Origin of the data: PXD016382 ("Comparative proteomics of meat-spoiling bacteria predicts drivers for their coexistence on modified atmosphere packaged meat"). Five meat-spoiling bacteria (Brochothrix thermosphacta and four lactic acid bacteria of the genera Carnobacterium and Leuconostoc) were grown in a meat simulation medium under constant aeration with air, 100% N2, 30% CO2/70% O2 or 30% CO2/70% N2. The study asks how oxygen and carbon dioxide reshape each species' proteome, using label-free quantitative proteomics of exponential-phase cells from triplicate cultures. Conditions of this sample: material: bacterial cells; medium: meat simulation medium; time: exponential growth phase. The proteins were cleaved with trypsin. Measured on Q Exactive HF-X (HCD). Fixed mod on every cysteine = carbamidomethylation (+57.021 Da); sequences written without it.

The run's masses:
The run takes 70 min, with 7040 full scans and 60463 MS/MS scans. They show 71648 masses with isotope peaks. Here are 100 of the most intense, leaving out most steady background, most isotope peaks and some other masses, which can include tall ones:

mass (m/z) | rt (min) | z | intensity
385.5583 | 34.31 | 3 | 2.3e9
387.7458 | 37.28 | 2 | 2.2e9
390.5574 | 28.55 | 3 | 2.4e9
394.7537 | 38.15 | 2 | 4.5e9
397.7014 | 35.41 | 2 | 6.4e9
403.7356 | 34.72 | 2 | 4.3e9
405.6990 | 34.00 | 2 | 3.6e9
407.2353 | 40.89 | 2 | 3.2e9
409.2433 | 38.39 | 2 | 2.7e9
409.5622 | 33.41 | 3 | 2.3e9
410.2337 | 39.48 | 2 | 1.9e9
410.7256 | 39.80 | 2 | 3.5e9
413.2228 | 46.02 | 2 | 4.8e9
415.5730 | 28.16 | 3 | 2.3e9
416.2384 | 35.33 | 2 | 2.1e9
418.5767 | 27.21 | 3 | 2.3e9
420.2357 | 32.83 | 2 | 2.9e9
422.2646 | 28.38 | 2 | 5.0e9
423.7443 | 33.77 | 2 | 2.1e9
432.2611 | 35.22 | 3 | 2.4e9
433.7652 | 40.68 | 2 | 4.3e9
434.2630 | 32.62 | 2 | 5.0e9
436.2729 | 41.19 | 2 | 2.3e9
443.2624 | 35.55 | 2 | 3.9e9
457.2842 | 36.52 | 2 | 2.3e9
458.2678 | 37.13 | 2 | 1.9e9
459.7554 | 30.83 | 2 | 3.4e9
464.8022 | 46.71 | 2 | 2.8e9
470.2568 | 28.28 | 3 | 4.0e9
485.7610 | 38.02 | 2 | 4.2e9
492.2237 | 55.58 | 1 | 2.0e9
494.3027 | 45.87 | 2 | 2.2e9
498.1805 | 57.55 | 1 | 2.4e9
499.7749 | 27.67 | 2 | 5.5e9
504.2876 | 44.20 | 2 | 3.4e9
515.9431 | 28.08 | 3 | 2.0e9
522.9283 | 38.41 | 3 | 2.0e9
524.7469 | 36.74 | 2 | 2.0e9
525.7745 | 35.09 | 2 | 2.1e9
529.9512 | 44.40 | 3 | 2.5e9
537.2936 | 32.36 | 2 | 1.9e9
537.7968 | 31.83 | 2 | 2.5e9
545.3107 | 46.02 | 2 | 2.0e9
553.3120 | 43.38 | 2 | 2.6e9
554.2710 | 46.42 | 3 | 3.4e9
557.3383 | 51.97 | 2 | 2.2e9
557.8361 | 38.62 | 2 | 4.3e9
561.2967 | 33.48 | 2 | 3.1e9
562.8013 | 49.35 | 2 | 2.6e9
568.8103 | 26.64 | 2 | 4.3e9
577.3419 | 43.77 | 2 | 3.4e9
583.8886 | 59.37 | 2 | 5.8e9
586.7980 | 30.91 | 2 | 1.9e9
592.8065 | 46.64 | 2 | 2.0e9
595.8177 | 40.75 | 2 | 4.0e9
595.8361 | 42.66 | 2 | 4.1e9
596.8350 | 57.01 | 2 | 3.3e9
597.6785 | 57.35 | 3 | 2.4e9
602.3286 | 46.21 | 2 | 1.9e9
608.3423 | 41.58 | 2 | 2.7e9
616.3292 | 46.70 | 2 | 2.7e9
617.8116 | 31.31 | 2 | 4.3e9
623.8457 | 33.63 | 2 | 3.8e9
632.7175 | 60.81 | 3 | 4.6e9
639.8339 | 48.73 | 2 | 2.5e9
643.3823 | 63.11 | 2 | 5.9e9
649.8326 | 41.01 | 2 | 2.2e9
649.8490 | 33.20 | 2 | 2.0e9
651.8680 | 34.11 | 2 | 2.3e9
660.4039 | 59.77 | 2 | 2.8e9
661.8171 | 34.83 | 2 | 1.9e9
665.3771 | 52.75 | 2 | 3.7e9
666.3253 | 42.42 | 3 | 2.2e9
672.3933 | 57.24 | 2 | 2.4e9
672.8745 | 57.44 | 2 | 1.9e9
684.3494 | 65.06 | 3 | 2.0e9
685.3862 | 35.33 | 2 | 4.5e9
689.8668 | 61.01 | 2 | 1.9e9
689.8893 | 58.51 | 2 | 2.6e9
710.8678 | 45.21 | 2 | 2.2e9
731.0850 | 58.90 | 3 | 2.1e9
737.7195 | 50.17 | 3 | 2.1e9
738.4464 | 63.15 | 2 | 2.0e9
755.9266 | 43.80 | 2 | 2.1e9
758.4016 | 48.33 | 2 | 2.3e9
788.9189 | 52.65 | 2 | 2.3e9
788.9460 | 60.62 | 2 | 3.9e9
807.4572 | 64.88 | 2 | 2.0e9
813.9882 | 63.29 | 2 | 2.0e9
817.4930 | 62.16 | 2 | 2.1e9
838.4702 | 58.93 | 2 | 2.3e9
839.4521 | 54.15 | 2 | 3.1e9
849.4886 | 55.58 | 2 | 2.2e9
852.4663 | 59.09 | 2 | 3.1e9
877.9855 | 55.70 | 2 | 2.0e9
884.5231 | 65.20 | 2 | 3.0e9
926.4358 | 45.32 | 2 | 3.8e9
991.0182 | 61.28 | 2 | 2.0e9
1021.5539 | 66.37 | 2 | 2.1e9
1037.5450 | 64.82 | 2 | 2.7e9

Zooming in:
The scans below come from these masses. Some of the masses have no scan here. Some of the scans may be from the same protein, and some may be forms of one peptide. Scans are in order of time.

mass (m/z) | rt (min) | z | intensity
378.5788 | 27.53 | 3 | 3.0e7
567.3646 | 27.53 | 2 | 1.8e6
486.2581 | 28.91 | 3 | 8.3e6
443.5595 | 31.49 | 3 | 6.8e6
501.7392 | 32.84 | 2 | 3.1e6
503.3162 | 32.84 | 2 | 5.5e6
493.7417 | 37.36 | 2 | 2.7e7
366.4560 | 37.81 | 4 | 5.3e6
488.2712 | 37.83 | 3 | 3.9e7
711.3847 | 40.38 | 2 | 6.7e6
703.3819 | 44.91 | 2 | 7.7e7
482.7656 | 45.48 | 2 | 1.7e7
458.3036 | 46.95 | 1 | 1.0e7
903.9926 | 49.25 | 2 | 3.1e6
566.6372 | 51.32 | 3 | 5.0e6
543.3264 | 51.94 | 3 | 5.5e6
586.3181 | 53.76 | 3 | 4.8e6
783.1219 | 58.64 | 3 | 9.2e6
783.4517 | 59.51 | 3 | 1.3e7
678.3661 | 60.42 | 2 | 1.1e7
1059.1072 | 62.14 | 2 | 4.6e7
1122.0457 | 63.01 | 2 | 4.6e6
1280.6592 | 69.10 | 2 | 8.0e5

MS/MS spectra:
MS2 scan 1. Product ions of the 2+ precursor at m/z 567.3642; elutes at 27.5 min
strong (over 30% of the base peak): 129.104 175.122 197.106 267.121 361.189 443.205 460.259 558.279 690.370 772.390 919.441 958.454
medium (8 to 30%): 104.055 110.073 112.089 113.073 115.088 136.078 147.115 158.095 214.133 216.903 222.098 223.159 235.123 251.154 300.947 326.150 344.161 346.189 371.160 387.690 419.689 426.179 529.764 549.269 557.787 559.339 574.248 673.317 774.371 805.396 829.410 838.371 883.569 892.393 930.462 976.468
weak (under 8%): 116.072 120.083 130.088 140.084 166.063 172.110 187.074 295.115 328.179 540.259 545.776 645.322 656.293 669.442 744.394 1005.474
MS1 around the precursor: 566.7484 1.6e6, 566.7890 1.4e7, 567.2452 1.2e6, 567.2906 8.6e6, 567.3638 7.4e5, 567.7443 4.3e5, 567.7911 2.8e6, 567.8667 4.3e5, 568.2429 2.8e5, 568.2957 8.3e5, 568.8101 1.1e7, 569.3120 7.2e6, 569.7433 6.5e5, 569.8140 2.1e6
Best hit: HILTPTPVKK
Match probability: 90%
Assignments:
110.073	immonium H
130.088	y1-NH3
147.115	y1
223.159	a2
251.154	b2
669.442	y6
883.569	y8

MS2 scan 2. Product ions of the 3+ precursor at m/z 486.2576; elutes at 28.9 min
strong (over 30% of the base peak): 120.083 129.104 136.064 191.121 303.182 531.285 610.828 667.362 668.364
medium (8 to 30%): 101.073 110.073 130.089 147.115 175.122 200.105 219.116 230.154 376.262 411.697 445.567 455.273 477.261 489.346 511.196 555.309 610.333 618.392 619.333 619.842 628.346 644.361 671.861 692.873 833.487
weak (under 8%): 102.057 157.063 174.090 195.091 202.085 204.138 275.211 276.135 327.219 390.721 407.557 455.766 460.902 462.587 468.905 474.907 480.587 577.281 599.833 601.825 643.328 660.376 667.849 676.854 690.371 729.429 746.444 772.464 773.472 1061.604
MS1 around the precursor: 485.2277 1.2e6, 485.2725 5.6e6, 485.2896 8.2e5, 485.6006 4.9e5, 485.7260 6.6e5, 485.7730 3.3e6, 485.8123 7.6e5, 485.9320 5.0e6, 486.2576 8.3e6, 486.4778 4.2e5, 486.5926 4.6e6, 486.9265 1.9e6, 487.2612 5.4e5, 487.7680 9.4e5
Best hit: NSGHDISQELTKK
Match probability: 99%
Assignments:
101.073	immonium Q
102.057	immonium E
110.073	immonium H
129.104	y1-H2O
130.089	y1-NH3
147.115	y1
174.090	a2
202.085	b2
275.211	y2
376.262	y3
480.587	prec-NH3+++
489.346	y4
511.196	b5
599.833	y10++
618.392	y5
619.333	y11-H2O++
628.346	y11++
671.861	y12++
729.429	y6-NH3
746.444	y6
833.487	y7
1061.604	y9

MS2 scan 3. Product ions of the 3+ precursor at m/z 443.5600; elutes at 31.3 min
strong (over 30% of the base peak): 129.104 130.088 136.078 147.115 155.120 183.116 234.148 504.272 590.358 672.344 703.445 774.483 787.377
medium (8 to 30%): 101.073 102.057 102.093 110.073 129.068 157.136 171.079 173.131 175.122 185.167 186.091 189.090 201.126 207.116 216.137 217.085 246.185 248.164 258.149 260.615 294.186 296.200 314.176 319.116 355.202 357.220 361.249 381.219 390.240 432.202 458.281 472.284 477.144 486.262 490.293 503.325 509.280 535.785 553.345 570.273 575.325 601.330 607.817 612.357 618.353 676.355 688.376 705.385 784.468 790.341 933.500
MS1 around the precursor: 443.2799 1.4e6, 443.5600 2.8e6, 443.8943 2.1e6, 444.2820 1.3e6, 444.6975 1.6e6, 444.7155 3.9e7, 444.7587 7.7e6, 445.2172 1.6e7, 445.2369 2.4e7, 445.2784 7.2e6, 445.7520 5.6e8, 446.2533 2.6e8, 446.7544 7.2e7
Compared with scan 2, this peptide measures about 128.09 Da lighter. The peaks in common include that scan's y1. Shifted by that mass: scan 2's y3 to 248.164 (y2 here), y4 to 361.249 (y3 here), y5 to 490.293 (y4 here), y6 to 618.353 (y5 here), y7 to 705.385 (y6 here).
Best hit: NSGHDISQELTK
Match probability: 99%
Assignments:
101.073	immonium Q
102.057	immonium E
110.073	immonium H
129.104	y1-H2O
130.088	y1-NH3
147.115	y1
248.164	y2
361.249	y3
472.284	y4-H2O
490.293	y4
535.785	y9++
601.330	y5-NH3
607.817	y11++
618.353	y5
705.385	y6
933.500	y8

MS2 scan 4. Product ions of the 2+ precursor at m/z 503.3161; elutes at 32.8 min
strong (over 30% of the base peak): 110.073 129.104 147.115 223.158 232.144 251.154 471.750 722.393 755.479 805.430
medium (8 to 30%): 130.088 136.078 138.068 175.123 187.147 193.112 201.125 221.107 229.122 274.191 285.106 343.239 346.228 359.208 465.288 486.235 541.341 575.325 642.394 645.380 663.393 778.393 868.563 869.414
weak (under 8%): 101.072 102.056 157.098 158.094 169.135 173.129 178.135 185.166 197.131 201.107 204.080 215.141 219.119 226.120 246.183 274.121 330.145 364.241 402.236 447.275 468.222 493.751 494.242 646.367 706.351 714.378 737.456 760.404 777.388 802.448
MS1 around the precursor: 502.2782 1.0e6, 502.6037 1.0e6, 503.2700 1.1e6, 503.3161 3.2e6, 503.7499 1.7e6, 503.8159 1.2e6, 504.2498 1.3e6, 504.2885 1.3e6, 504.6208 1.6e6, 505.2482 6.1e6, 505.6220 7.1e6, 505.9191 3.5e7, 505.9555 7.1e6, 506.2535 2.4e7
Relative to scan 1, this peptide measures about 128.10 Da lighter. Recurring here: scan 1's b2 and y1. Shifted by that mass: scan 1's y6 to 541.341 (y5 here), y8 to 755.479 (y7 here).
Best hit: HILTPTPVK
Match probability: 99%
Assignments:
110.073	immonium H
129.104	y1-H2O
130.088	y1-NH3
147.115	y1
169.135	PV-CO internal
187.147	LT-CO internal
197.131	PV internal
215.141	LT internal
223.158	a2
246.183	y2
251.154	b2
343.239	y3
346.228	b3-H2O
364.241	b3
447.275	b4-H2O
465.288	b4
541.341	y5
642.394	y6
645.380	b6-H2O
663.393	b6
755.479	y7
868.563	y8

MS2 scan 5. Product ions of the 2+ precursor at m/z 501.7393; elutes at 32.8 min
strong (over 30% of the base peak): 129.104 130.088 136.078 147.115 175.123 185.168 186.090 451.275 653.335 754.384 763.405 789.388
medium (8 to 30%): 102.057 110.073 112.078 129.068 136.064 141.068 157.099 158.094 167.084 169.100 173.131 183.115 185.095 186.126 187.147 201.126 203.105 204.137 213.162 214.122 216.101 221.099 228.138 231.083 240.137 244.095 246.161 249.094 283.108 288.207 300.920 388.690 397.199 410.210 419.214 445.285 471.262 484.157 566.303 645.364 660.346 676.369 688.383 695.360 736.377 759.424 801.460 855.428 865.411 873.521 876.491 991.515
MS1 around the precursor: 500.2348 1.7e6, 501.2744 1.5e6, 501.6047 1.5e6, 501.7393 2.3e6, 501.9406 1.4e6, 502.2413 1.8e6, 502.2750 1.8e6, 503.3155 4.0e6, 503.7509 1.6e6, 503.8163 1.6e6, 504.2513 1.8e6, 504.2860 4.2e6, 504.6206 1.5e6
Best hit: M(ox)TTSDYLR
Match probability: 99%
Assignments:
136.078	immonium Y
158.094	y1-NH3
175.123	y1
185.095	b2-CH4SO
221.099	a2
231.083	b2-H2O
249.094	b2
288.207	y2
419.214	y7-H2O++
451.275	y3
566.303	y4
653.335	y5
736.377	y6-H2O
754.384	y6
855.428	y7
Likely co-fragmented peptide: INANVDLSANKTDK, charge 3, m/z 501.61; its peaks: y1 147.115, b2 228.138, y6 676.369, y7 763.405, y8 876.491, y9 991.515

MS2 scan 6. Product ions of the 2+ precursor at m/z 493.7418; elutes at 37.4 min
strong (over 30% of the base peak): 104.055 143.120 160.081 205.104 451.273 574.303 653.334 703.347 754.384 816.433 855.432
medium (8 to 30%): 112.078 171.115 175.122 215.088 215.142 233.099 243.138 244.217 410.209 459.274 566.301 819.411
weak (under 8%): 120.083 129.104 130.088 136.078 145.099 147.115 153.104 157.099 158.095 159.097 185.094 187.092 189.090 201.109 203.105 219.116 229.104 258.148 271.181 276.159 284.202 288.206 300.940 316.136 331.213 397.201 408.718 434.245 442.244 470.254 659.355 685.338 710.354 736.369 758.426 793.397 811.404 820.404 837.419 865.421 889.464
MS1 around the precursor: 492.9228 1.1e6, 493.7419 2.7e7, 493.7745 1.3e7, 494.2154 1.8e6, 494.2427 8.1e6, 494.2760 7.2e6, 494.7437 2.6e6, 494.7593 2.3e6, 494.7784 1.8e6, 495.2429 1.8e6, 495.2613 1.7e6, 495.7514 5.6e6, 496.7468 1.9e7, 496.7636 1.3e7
Compared with scan 5, the neutral mass is about 16.00 Da lighter. The peaks in common include that scan's y1, y2, y3, y4, y5, y6 and y7. Moved by the same mass: that scan's b2 to 233.099.
Best hit: MTTSDYLR
Match probability: 99%
Assignments:
104.055	immonium M
136.078	immonium Y
158.095	y1-NH3
175.122	y1
185.094	TT-H2O internal
189.090	TS internal
203.105	TT internal
205.104	a2
215.088	b2-H2O
233.099	b2
271.181	y2-NH3
288.206	y2
316.136	b3-H2O
434.245	y3-NH3
451.273	y3
566.301	y4
653.334	y5
736.369	y6-H2O
754.384	y6
837.419	y7-H2O
855.432	y7

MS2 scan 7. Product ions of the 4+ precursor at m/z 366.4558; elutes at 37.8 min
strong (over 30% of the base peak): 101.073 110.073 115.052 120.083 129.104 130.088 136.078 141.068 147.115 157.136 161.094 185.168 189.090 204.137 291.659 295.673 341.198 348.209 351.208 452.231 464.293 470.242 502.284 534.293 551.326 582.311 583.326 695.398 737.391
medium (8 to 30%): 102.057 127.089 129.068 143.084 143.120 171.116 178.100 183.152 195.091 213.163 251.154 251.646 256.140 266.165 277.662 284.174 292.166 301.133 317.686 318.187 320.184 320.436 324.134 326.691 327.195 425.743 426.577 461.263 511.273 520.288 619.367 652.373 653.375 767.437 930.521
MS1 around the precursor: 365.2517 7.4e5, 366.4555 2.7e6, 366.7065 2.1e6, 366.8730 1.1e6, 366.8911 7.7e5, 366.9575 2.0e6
Best hit: GGAPIHYALIEGHK
Match probability: 99%
Assignments:
102.057	immonium E
110.073	immonium H
115.052	b2
129.104	y1-H2O
130.088	y1-NH3
136.078	immonium Y
147.115	y1
266.165	y2-H2O
284.174	y2
292.166	y5++
320.184	y11++++
320.436	y11++++ isotope
324.134	EGH internal
341.198	y3
348.209	PIH internal
426.577	y11+++
452.231	y4-H2O
470.242	y4
511.273	PIHY internal
534.293	y9++
582.311	y10-NH3++
583.326	y5
695.398	PIHYAL internal
767.437	y7
930.521	y8

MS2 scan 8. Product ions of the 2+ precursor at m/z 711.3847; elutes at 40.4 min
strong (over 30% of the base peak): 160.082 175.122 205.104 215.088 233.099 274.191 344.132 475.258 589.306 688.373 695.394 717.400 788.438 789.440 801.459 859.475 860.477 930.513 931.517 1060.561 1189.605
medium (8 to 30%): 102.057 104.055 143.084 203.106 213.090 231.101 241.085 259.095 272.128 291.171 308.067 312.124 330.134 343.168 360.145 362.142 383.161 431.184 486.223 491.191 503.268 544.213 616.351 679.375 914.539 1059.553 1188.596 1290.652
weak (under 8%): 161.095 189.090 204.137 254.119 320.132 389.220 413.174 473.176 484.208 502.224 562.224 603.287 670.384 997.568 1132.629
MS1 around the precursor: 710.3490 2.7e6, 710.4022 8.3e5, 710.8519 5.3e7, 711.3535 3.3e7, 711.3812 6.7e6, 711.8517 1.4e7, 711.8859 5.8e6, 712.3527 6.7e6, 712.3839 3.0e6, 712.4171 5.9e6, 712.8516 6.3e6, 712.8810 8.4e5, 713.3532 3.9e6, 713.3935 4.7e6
Best hit: TSTAM(ox)LIVNPSSGK
Match probability: 90%
Assignments:
104.055	immonium M
161.095	a2
189.090	b2
204.137	y2
272.128	b3-H2O
291.171	y3
343.168	b4-H2O
475.258	y5
589.306	y6
603.287	b6-H2O
670.384	b7-CH4SO
688.373	y7
801.459	y8
914.539	y9
1132.629	y11
Likely co-fragmented peptide: MTEEAAATLNDVR, charge 2, m/z 710.85; its peaks: y1 175.122, b2 233.099, y2 274.191, b3 362.142, y3 389.220, b4 491.191, y4 503.268, b5 562.224, y5 616.351, y6 717.400, y7 788.438, y8 859.475, y9 930.513, y10 1059.553, y11 1188.596

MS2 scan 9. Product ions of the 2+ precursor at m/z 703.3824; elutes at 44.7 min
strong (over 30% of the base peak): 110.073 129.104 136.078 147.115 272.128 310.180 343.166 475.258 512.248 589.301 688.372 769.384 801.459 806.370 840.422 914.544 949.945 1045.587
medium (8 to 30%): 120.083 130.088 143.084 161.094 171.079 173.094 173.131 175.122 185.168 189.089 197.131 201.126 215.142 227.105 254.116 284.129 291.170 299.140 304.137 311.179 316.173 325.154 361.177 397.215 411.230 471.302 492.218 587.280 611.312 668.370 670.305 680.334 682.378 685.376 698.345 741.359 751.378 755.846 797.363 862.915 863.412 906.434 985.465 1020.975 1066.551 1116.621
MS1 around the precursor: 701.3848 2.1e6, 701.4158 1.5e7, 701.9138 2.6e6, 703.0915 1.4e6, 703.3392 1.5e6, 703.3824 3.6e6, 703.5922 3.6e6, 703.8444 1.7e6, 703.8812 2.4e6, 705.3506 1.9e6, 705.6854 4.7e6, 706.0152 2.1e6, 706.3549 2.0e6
Relative to scan 8, the neutral mass is about 16.00 Da lighter. The peaks in common include that scan's b2, y3, y5, y6, y7, y8 and y9. Shifted by that mass: that scan's y11 to 1116.621.
Best hit: TSTAMLIVNPSSGK
Match probability: 99%
Assignments:
129.104	y1-H2O
130.088	y1-NH3
147.115	y1
161.094	a2
171.079	b2-H2O
173.094	TA internal
189.089	b2
272.128	b3-H2O
291.170	y3
299.140	NPS internal
304.137	TAM internal
316.173	AML internal
343.166	b4-H2O
361.177	b4
475.258	y5
492.218	b5
589.301	y6
688.372	y7
801.459	y8
914.544	y9
1045.587	y10
1116.621	y11

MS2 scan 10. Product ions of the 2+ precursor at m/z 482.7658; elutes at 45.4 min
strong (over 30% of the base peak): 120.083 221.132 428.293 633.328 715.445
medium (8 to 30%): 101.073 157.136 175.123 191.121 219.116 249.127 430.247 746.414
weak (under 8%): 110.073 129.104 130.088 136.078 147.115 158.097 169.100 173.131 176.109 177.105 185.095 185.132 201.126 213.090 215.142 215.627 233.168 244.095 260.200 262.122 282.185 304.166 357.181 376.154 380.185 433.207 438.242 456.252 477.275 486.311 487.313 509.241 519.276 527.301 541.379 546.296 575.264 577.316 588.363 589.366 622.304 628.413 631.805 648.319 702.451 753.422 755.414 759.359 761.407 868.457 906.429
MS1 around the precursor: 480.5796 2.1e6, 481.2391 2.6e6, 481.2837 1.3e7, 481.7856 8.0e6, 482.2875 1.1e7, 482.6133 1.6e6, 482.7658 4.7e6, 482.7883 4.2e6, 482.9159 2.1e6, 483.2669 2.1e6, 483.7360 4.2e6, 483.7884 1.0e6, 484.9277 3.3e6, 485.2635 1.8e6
Best hit: AFISLEER
Match probability: 98%
Assignments:
120.083	immonium F
158.097	y1-NH3
175.123	y1
191.121	a2
219.116	b2
304.166	y2
433.207	y3
438.242	y7-H2O++
546.296	y4
633.328	y5
746.414	y6
Likely co-fragmented peptide: TFSSLPAIK, charge 2, m/z 482.29; its peaks: y1 147.115, b2 249.127, y2 260.200, y4 428.293, y5 541.379, y6 628.413, y7 715.445

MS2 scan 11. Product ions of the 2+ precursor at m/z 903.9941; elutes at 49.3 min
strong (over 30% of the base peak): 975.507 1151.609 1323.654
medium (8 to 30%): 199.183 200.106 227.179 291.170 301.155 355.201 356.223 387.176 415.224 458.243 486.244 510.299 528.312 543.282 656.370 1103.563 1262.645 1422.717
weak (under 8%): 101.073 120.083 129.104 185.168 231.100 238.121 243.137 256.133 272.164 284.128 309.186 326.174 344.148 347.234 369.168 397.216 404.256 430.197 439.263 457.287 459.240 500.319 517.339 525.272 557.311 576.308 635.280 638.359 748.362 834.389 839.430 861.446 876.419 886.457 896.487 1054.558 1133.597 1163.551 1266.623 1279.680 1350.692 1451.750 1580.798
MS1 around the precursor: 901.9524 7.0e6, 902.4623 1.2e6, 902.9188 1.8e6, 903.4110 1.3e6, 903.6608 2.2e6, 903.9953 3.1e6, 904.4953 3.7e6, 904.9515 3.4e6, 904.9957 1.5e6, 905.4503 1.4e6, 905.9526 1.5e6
Best hit: LLETAQPGTTYDIIGSK
Match probability: 99%
Assignments:
101.073	immonium Q
129.104	y1-H2O
199.183	a2
200.106	AQ internal
227.179	b2
231.100	ET internal
238.121	PGT-H2O internal
243.137	LE internal
256.133	PGT internal
291.170	y3
301.155	TAQ internal
356.223	b3
404.256	y4
415.224	LETA internal
430.197	ETAQ internal
439.263	b4-H2O
500.319	y5-NH3
510.299	b5-H2O
517.339	y5
528.312	b5
576.308	y11++
635.280	PGTTYD internal
638.359	b6-H2O
656.370	b6
896.487	y8
1054.558	y10
1133.597	y11-H2O
1151.609	y11
1262.645	y12-NH3
1279.680	y12
1350.692	y13
1451.750	y14
1580.798	y15
Likely co-fragmented peptide: MPSAVGYQPTLATEMGR, charge 2, m/z 904.95; its peaks: b4 387.176, b5 486.244, b8 834.389, y9 975.507, y10 1103.563, y12 1323.654, y13 1422.717

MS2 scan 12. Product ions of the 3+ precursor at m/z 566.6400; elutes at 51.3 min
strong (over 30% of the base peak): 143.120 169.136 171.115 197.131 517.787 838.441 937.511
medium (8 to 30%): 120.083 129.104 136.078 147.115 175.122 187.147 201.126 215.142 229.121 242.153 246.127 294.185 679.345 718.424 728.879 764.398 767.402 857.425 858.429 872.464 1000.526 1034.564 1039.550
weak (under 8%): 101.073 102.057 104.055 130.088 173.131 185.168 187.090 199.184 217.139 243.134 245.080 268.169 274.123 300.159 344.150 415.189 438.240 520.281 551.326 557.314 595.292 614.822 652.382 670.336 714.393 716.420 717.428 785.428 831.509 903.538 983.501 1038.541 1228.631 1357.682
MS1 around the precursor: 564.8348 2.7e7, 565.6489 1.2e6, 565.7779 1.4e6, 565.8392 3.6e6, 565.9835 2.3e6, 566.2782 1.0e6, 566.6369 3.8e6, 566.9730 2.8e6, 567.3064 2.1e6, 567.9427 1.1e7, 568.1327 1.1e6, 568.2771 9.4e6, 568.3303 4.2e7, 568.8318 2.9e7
Best hit: GIAVEDLQSAYKEFK
Match probability: 99%
Assignments:
101.073	immonium Q
102.057	immonium E
120.083	immonium F
129.104	y1-H2O
130.088	y1-NH3
136.078	immonium Y
143.120	a2
147.115	y1
171.115	b2
242.153	b3
294.185	y2
300.159	AVE internal
344.150	VED internal
415.189	AVED internal
551.326	y4
557.314	y9++
614.822	y10++
670.336	y11-H2O++
679.345	y11++
714.393	y5
728.879	y12++
764.398	y13++
785.428	y6
872.464	y7
983.501	y8-NH3
1000.526	y8
1228.631	y10
1357.682	y11

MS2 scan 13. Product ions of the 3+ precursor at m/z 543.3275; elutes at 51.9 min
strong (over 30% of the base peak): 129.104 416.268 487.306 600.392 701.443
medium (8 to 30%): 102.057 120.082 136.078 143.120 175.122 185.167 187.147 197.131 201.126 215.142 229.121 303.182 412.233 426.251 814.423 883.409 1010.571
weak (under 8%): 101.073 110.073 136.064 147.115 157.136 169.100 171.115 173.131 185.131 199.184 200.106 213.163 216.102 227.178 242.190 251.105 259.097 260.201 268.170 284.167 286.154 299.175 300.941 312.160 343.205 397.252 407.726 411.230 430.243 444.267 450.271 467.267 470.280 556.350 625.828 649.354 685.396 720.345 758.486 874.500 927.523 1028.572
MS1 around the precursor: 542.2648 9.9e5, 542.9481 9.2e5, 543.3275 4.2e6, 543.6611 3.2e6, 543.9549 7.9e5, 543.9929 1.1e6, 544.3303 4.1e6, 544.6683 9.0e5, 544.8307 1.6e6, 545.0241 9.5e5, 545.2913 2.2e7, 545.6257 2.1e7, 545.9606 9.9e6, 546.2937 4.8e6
Best hit: IKNTVEELTIALQR
Match probability: 98%
Assignments:
101.073	immonium Q
102.057	immonium E
157.136	IA-CO internal
173.131	TV-CO internal
175.122	y1
185.131	IA internal
187.147	LT-CO internal
197.131	LT-H2O internal
201.126	TV internal
215.142	LT internal
216.102	NT internal
229.121	VE internal
242.190	b2
259.097	EE internal
286.154	y2-NH3
303.182	y2
343.205	b6++
407.726	b7++
416.268	y3
470.280	y4-NH3
487.306	y4
556.350	b5
600.392	y5
685.396	b6
701.443	y6
927.523	b8
1010.571	b9-H2O
1028.572	b9

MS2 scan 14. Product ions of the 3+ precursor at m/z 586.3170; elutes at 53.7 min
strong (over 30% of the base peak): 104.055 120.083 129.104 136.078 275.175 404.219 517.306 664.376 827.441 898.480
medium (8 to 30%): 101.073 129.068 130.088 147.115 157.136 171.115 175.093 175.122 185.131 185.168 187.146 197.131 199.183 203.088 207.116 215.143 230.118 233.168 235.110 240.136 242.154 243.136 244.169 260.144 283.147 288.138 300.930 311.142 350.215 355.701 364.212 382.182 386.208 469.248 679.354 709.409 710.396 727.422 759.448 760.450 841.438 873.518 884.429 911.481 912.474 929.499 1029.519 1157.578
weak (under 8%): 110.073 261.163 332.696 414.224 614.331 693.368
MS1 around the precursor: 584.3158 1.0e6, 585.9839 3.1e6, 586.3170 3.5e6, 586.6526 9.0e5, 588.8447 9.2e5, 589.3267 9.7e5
Best hit: QKTQLGAMAYFIEGAK via the M+1 peak
Match probability: 99%
Assignments:
101.073	a1
104.055	immonium M
120.083	immonium F
129.068	GA internal
129.104	y1-H2O
130.088	y1-NH3
136.078	immonium Y
147.115	y1
171.115	LG internal
175.093	AM-CO internal
203.088	AM internal
207.116	AY-CO internal
215.143	IE-CO internal
230.118	TQ internal
233.168	FI-CO internal
235.110	AY internal
240.136	b2-NH3
242.154	QL internal
243.136	IE internal
261.163	FI internal
275.175	y3
283.147	YF-CO internal
311.142	YF internal
355.701	b7-NH3++
364.212	b7++
382.182	AYF internal
386.208	y4-H2O
404.219	y4
414.224	y7++
469.248	b4-NH3
517.306	y5
664.376	y6
709.409	b7-H2O
710.396	b7-NH3
727.422	b7
827.441	y7
841.438	b8-NH3
898.480	y8
911.481	b9-H2O
912.474	b9-NH3
929.499	b9
1029.519	y9
1157.578	y11

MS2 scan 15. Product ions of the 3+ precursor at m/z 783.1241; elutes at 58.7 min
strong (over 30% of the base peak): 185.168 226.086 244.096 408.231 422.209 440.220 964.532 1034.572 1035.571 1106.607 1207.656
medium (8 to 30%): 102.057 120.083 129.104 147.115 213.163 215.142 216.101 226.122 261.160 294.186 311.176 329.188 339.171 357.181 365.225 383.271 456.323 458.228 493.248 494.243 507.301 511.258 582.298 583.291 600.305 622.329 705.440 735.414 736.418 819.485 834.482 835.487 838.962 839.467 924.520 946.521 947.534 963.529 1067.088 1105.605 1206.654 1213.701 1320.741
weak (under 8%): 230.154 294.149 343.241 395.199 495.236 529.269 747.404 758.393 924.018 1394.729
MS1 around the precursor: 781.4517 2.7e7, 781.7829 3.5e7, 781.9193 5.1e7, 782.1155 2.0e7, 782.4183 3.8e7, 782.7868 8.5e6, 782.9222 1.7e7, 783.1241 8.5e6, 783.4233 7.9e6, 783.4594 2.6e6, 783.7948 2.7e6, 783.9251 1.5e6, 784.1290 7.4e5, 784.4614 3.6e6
Best hit: TKLLPQLFSGQVSQNGGLIAFK via the M+1 peak
Match probability: 90%
Assignments:
120.083	immonium F
129.104	y1-H2O
147.115	y1
230.154	b2
294.186	y2
343.241	b3
365.225	y3
456.323	b4
705.440	y7
819.485	y8
947.534	y9
1034.572	y10
1035.571	y10 isotope
1213.701	b11

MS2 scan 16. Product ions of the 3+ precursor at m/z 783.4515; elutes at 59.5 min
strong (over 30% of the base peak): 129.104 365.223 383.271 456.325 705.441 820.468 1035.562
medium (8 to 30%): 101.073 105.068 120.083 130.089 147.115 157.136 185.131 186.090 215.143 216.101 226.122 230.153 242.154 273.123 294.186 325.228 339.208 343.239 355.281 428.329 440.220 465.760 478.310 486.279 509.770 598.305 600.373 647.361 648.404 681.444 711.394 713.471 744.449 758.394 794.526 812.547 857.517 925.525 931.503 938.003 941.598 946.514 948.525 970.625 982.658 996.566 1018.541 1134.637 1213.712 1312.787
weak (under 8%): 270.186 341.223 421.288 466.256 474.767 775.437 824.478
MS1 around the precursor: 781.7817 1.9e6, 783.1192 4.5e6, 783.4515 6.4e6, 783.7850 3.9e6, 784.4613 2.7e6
Best hit: TKLLPQLFSGQVSQN(deam)GGLIAFK via the M+1 peak
Match probability: 90%
Assignments:
101.073	immonium Q
120.083	immonium F
129.104	y1-H2O
130.089	y1-NH3
147.115	y1
157.136	IA-CO internal
185.131	IA internal
186.090	GQ internal
216.101	SQ internal
226.122	PQ internal
230.153	b2
242.154	QL internal
273.123	SGQ internal
294.186	y2
325.228	b3-H2O
339.208	LPQ internal
341.223	b6++
343.239	b3
365.223	y3
428.329	a4
456.325	b4
466.256	y9-NH3++
474.767	y9++
478.310	y4
486.279	PQLF internal
509.770	y10-NH3++
681.444	b6
705.441	y7
794.526	b7
820.468	y8
931.503	y9-NH3
938.003	y18-NH3++
941.598	b8
946.514	y18++
948.525	y9
1018.541	y10-NH3
1035.562	y10
1134.637	y11
1213.712	b11
1312.787	b12

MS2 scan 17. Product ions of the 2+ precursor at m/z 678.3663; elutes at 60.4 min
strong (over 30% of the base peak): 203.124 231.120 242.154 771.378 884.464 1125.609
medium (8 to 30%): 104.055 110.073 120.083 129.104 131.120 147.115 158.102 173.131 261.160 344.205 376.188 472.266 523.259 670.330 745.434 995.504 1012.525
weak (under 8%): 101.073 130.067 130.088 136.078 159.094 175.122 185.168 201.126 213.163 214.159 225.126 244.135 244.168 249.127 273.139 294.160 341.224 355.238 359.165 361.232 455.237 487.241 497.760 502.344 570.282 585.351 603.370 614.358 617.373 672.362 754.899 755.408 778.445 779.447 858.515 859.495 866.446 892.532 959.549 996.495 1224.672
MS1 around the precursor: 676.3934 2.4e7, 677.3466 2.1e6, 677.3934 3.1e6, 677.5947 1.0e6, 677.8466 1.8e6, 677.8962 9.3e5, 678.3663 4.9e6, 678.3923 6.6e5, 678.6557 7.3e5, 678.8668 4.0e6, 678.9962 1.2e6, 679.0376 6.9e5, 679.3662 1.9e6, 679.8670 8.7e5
Best hit: MVLQLTFFDNK
Match probability: 99%
Assignments:
101.073	immonium Q
104.055	immonium M
120.083	immonium F
129.104	y1-H2O
130.088	y1-NH3
147.115	y1
185.168	VL-CO internal
203.124	a2
213.163	VL internal
214.159	LQ-CO internal
231.120	b2
242.154	LQ internal
244.135	y2-NH3
249.127	TF internal
261.160	y2
341.224	VLQ internal
344.205	b3
355.238	LQL internal
359.165	y3-NH3
376.188	y3
455.237	b4-NH3
472.266	b4
497.760	y8-H2O++
523.259	y4
585.351	b5
670.330	y5
771.378	y6
866.446	y7-H2O
884.464	y7
995.504	y8-NH3
1012.525	y8
1125.609	y9
1224.672	y10

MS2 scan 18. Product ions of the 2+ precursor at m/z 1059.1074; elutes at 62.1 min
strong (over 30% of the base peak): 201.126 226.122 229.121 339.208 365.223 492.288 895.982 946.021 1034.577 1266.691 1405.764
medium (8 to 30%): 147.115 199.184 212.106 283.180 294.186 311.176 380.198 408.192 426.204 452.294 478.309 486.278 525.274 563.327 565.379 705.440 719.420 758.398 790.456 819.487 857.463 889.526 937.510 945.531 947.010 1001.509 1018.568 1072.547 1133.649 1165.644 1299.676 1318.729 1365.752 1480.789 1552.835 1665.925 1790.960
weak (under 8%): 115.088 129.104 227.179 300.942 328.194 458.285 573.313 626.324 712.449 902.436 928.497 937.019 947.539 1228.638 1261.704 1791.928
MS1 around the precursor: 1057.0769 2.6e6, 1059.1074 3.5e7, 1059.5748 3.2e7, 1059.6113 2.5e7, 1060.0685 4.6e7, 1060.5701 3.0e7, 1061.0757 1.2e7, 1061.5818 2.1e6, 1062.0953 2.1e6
Best hit: LLPQLFSGQVSQNGGLIAFK
Match probability: 99%
Assignments:
129.104	y1-H2O
147.115	y1
199.184	a2
227.179	b2
294.186	y2
339.208	LPQ internal
365.223	y3
452.294	b4
478.309	y4
486.278	PQLF internal
565.379	b5
573.313	PQLFS internal
705.440	y7
712.449	b6
819.487	y8
937.019	y18-H2O++
937.510	y18-NH3++
946.021	y18++
947.539	y9
1034.577	y10
1133.649	y11
1261.704	y12
1318.729	y13
1405.764	y14
1552.835	y15
1665.925	y16
Likely co-fragmented peptide: DIVPGGVDVTFEVAGVAPTFK, charge 2, m/z 1059.58; its peaks: b2 229.121, b3 328.194, y4 492.288, y5 563.327, y7 719.420, y8 790.456, y9 889.526, y10 1018.568, y11 1165.644, y12 1266.691, y13 1365.752, y14 1480.789, y18 1790.960

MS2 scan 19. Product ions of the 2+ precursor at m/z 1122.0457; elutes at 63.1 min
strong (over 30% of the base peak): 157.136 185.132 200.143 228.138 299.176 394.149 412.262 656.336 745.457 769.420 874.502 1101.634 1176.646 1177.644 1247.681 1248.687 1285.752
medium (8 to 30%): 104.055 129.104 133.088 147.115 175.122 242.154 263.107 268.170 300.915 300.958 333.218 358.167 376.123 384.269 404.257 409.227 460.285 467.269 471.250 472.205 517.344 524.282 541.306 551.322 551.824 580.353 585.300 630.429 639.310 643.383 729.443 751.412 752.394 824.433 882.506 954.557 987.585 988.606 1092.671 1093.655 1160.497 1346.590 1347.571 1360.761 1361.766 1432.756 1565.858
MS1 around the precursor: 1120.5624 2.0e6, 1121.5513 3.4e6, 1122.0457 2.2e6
Best hit: not identified

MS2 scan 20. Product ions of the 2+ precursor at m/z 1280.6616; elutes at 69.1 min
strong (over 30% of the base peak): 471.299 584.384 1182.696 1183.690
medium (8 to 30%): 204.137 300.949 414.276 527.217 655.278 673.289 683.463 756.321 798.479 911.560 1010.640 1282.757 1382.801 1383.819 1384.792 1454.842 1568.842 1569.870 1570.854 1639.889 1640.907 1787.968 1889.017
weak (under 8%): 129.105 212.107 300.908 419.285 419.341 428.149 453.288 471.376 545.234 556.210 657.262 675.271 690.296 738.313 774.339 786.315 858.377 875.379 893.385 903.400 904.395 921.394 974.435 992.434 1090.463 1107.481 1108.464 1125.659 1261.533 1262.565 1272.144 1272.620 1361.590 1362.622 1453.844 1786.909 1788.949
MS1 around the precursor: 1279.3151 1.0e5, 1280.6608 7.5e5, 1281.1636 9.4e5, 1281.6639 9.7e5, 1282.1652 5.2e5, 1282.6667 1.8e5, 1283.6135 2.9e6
Best hit: VDGDGTQTFADATVGDVLDVIGPLGK
Match probability: 99%
Assignments:
129.105	y1-H2O
204.137	y2
414.276	y4
471.299	y5
527.217	b6-H2O
545.234	b6
584.384	y6
655.278	b7-H2O
673.289	b7
683.463	y7
756.321	b8-H2O
774.339	b8
798.479	y8
903.400	b9-H2O
904.395	b9-NH3
911.560	y9
921.394	b9
974.435	b10-H2O
992.434	b10
1010.640	y10
1090.463	b11-NH3
1107.481	b11
1125.659	y11
1182.696	y12
1183.690	y12 isotope
1261.533	b13-H2O
1272.144	prec-NH3++
1361.590	b14-NH3
1382.801	y14
1453.844	y15
1568.842	y16
1639.889	y17

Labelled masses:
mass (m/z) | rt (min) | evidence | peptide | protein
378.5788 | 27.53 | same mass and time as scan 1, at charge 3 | HILTPTPVKK | fmt
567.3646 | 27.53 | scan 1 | HILTPTPVKK | fmt
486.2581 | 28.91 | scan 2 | NSGHDISQELTKK | Uncharacterized protein (A0A1D2L3V5)
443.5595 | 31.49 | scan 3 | NSGHDISQELTK | Uncharacterized protein (A0A1D2L3V5)
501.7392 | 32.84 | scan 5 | M(ox)TTSDYLR | fmt
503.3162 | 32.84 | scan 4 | HILTPTPVK | fmt
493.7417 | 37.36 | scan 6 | MTTSDYLR | fmt
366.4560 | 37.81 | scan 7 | GGAPIHYALIEGHK | fmt
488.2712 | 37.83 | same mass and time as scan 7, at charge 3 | GGAPIHYALIEGHK | fmt
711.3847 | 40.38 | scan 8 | TSTAM(ox)LIVNPSSGK | Diacylglycerol kinase (A0A1D2LL47)
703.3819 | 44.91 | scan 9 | TSTAMLIVNPSSGK | Diacylglycerol kinase (A0A1D2LL47)
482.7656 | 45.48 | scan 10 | AFISLEER | pyrK
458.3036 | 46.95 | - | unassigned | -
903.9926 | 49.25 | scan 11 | LLETAQPGTTYDIIGSK | N-acetylmuramoyl-L-alanine amidase (A0A291KEC5)
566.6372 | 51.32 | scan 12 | GIAVEDLQSAYKEFK | Uncharacterized protein (A0A1D2K4H5)
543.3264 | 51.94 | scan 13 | IKNTVEELTIALQR | sigB
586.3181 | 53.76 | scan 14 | QKTQLGAMAYFIEGAK via the M+1 peak | Diacylglycerol kinase (A0A1D2LL47)
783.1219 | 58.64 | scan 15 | TKLLPQLFSGQVSQNGGLIAFK via the M+1 peak | Diacylglycerol kinase (A0A1D2LL47)
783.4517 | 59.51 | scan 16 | TKLLPQLFSGQVSQN(deam)GGLIAFK via the M+1 peak | Diacylglycerol kinase (A0A1D2LL47)
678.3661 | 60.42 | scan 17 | MVLQLTFFDNK | sigB
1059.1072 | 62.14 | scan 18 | LLPQLFSGQVSQNGGLIAFK | Diacylglycerol kinase (A0A1D2LL47)
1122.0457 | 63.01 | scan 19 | unassigned | -
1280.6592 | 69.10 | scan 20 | VDGDGTQTFADATVGDVLDVIGPLGK | pyrK

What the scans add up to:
- Scans 1, 4, 5, 6 and 7: 4 peptides of Methionyl-tRNA formyltransferase (fmt, A0A1D2JXB8). These scans cover residues 43-52, 118-131 and 293-300 of its 314 residues.
- Scans 2 and 3: 2 peptides of Uncharacterized protein (CNY62_12190, A0A1D2L3V5). These scans cover residues 76-88 of its 91 residues.
- Scans 8, 9, 14, 15, 16 and 18: 4 peptides of Diacylglycerol kinase (CNY62_08705, A0A1D2LL47). These scans cover residues 2-15, 153-168 and 233-254 of its 298 residues.
- Scans 10 and 20: 2 peptides of Dihydroorotate dehydrogenase B (NAD(+)), electron transfer subunit (pyrK, A0A1D2LXU4). These scans cover residues 70-95 and 207-214 of its 254 residues.
- Scans 13 and 17: 2 peptides of RNA polymerase sigma factor SigB (sigB, A0A1D2KBV1). These scans cover residues 119-132 and 213-223 of its 261 residues.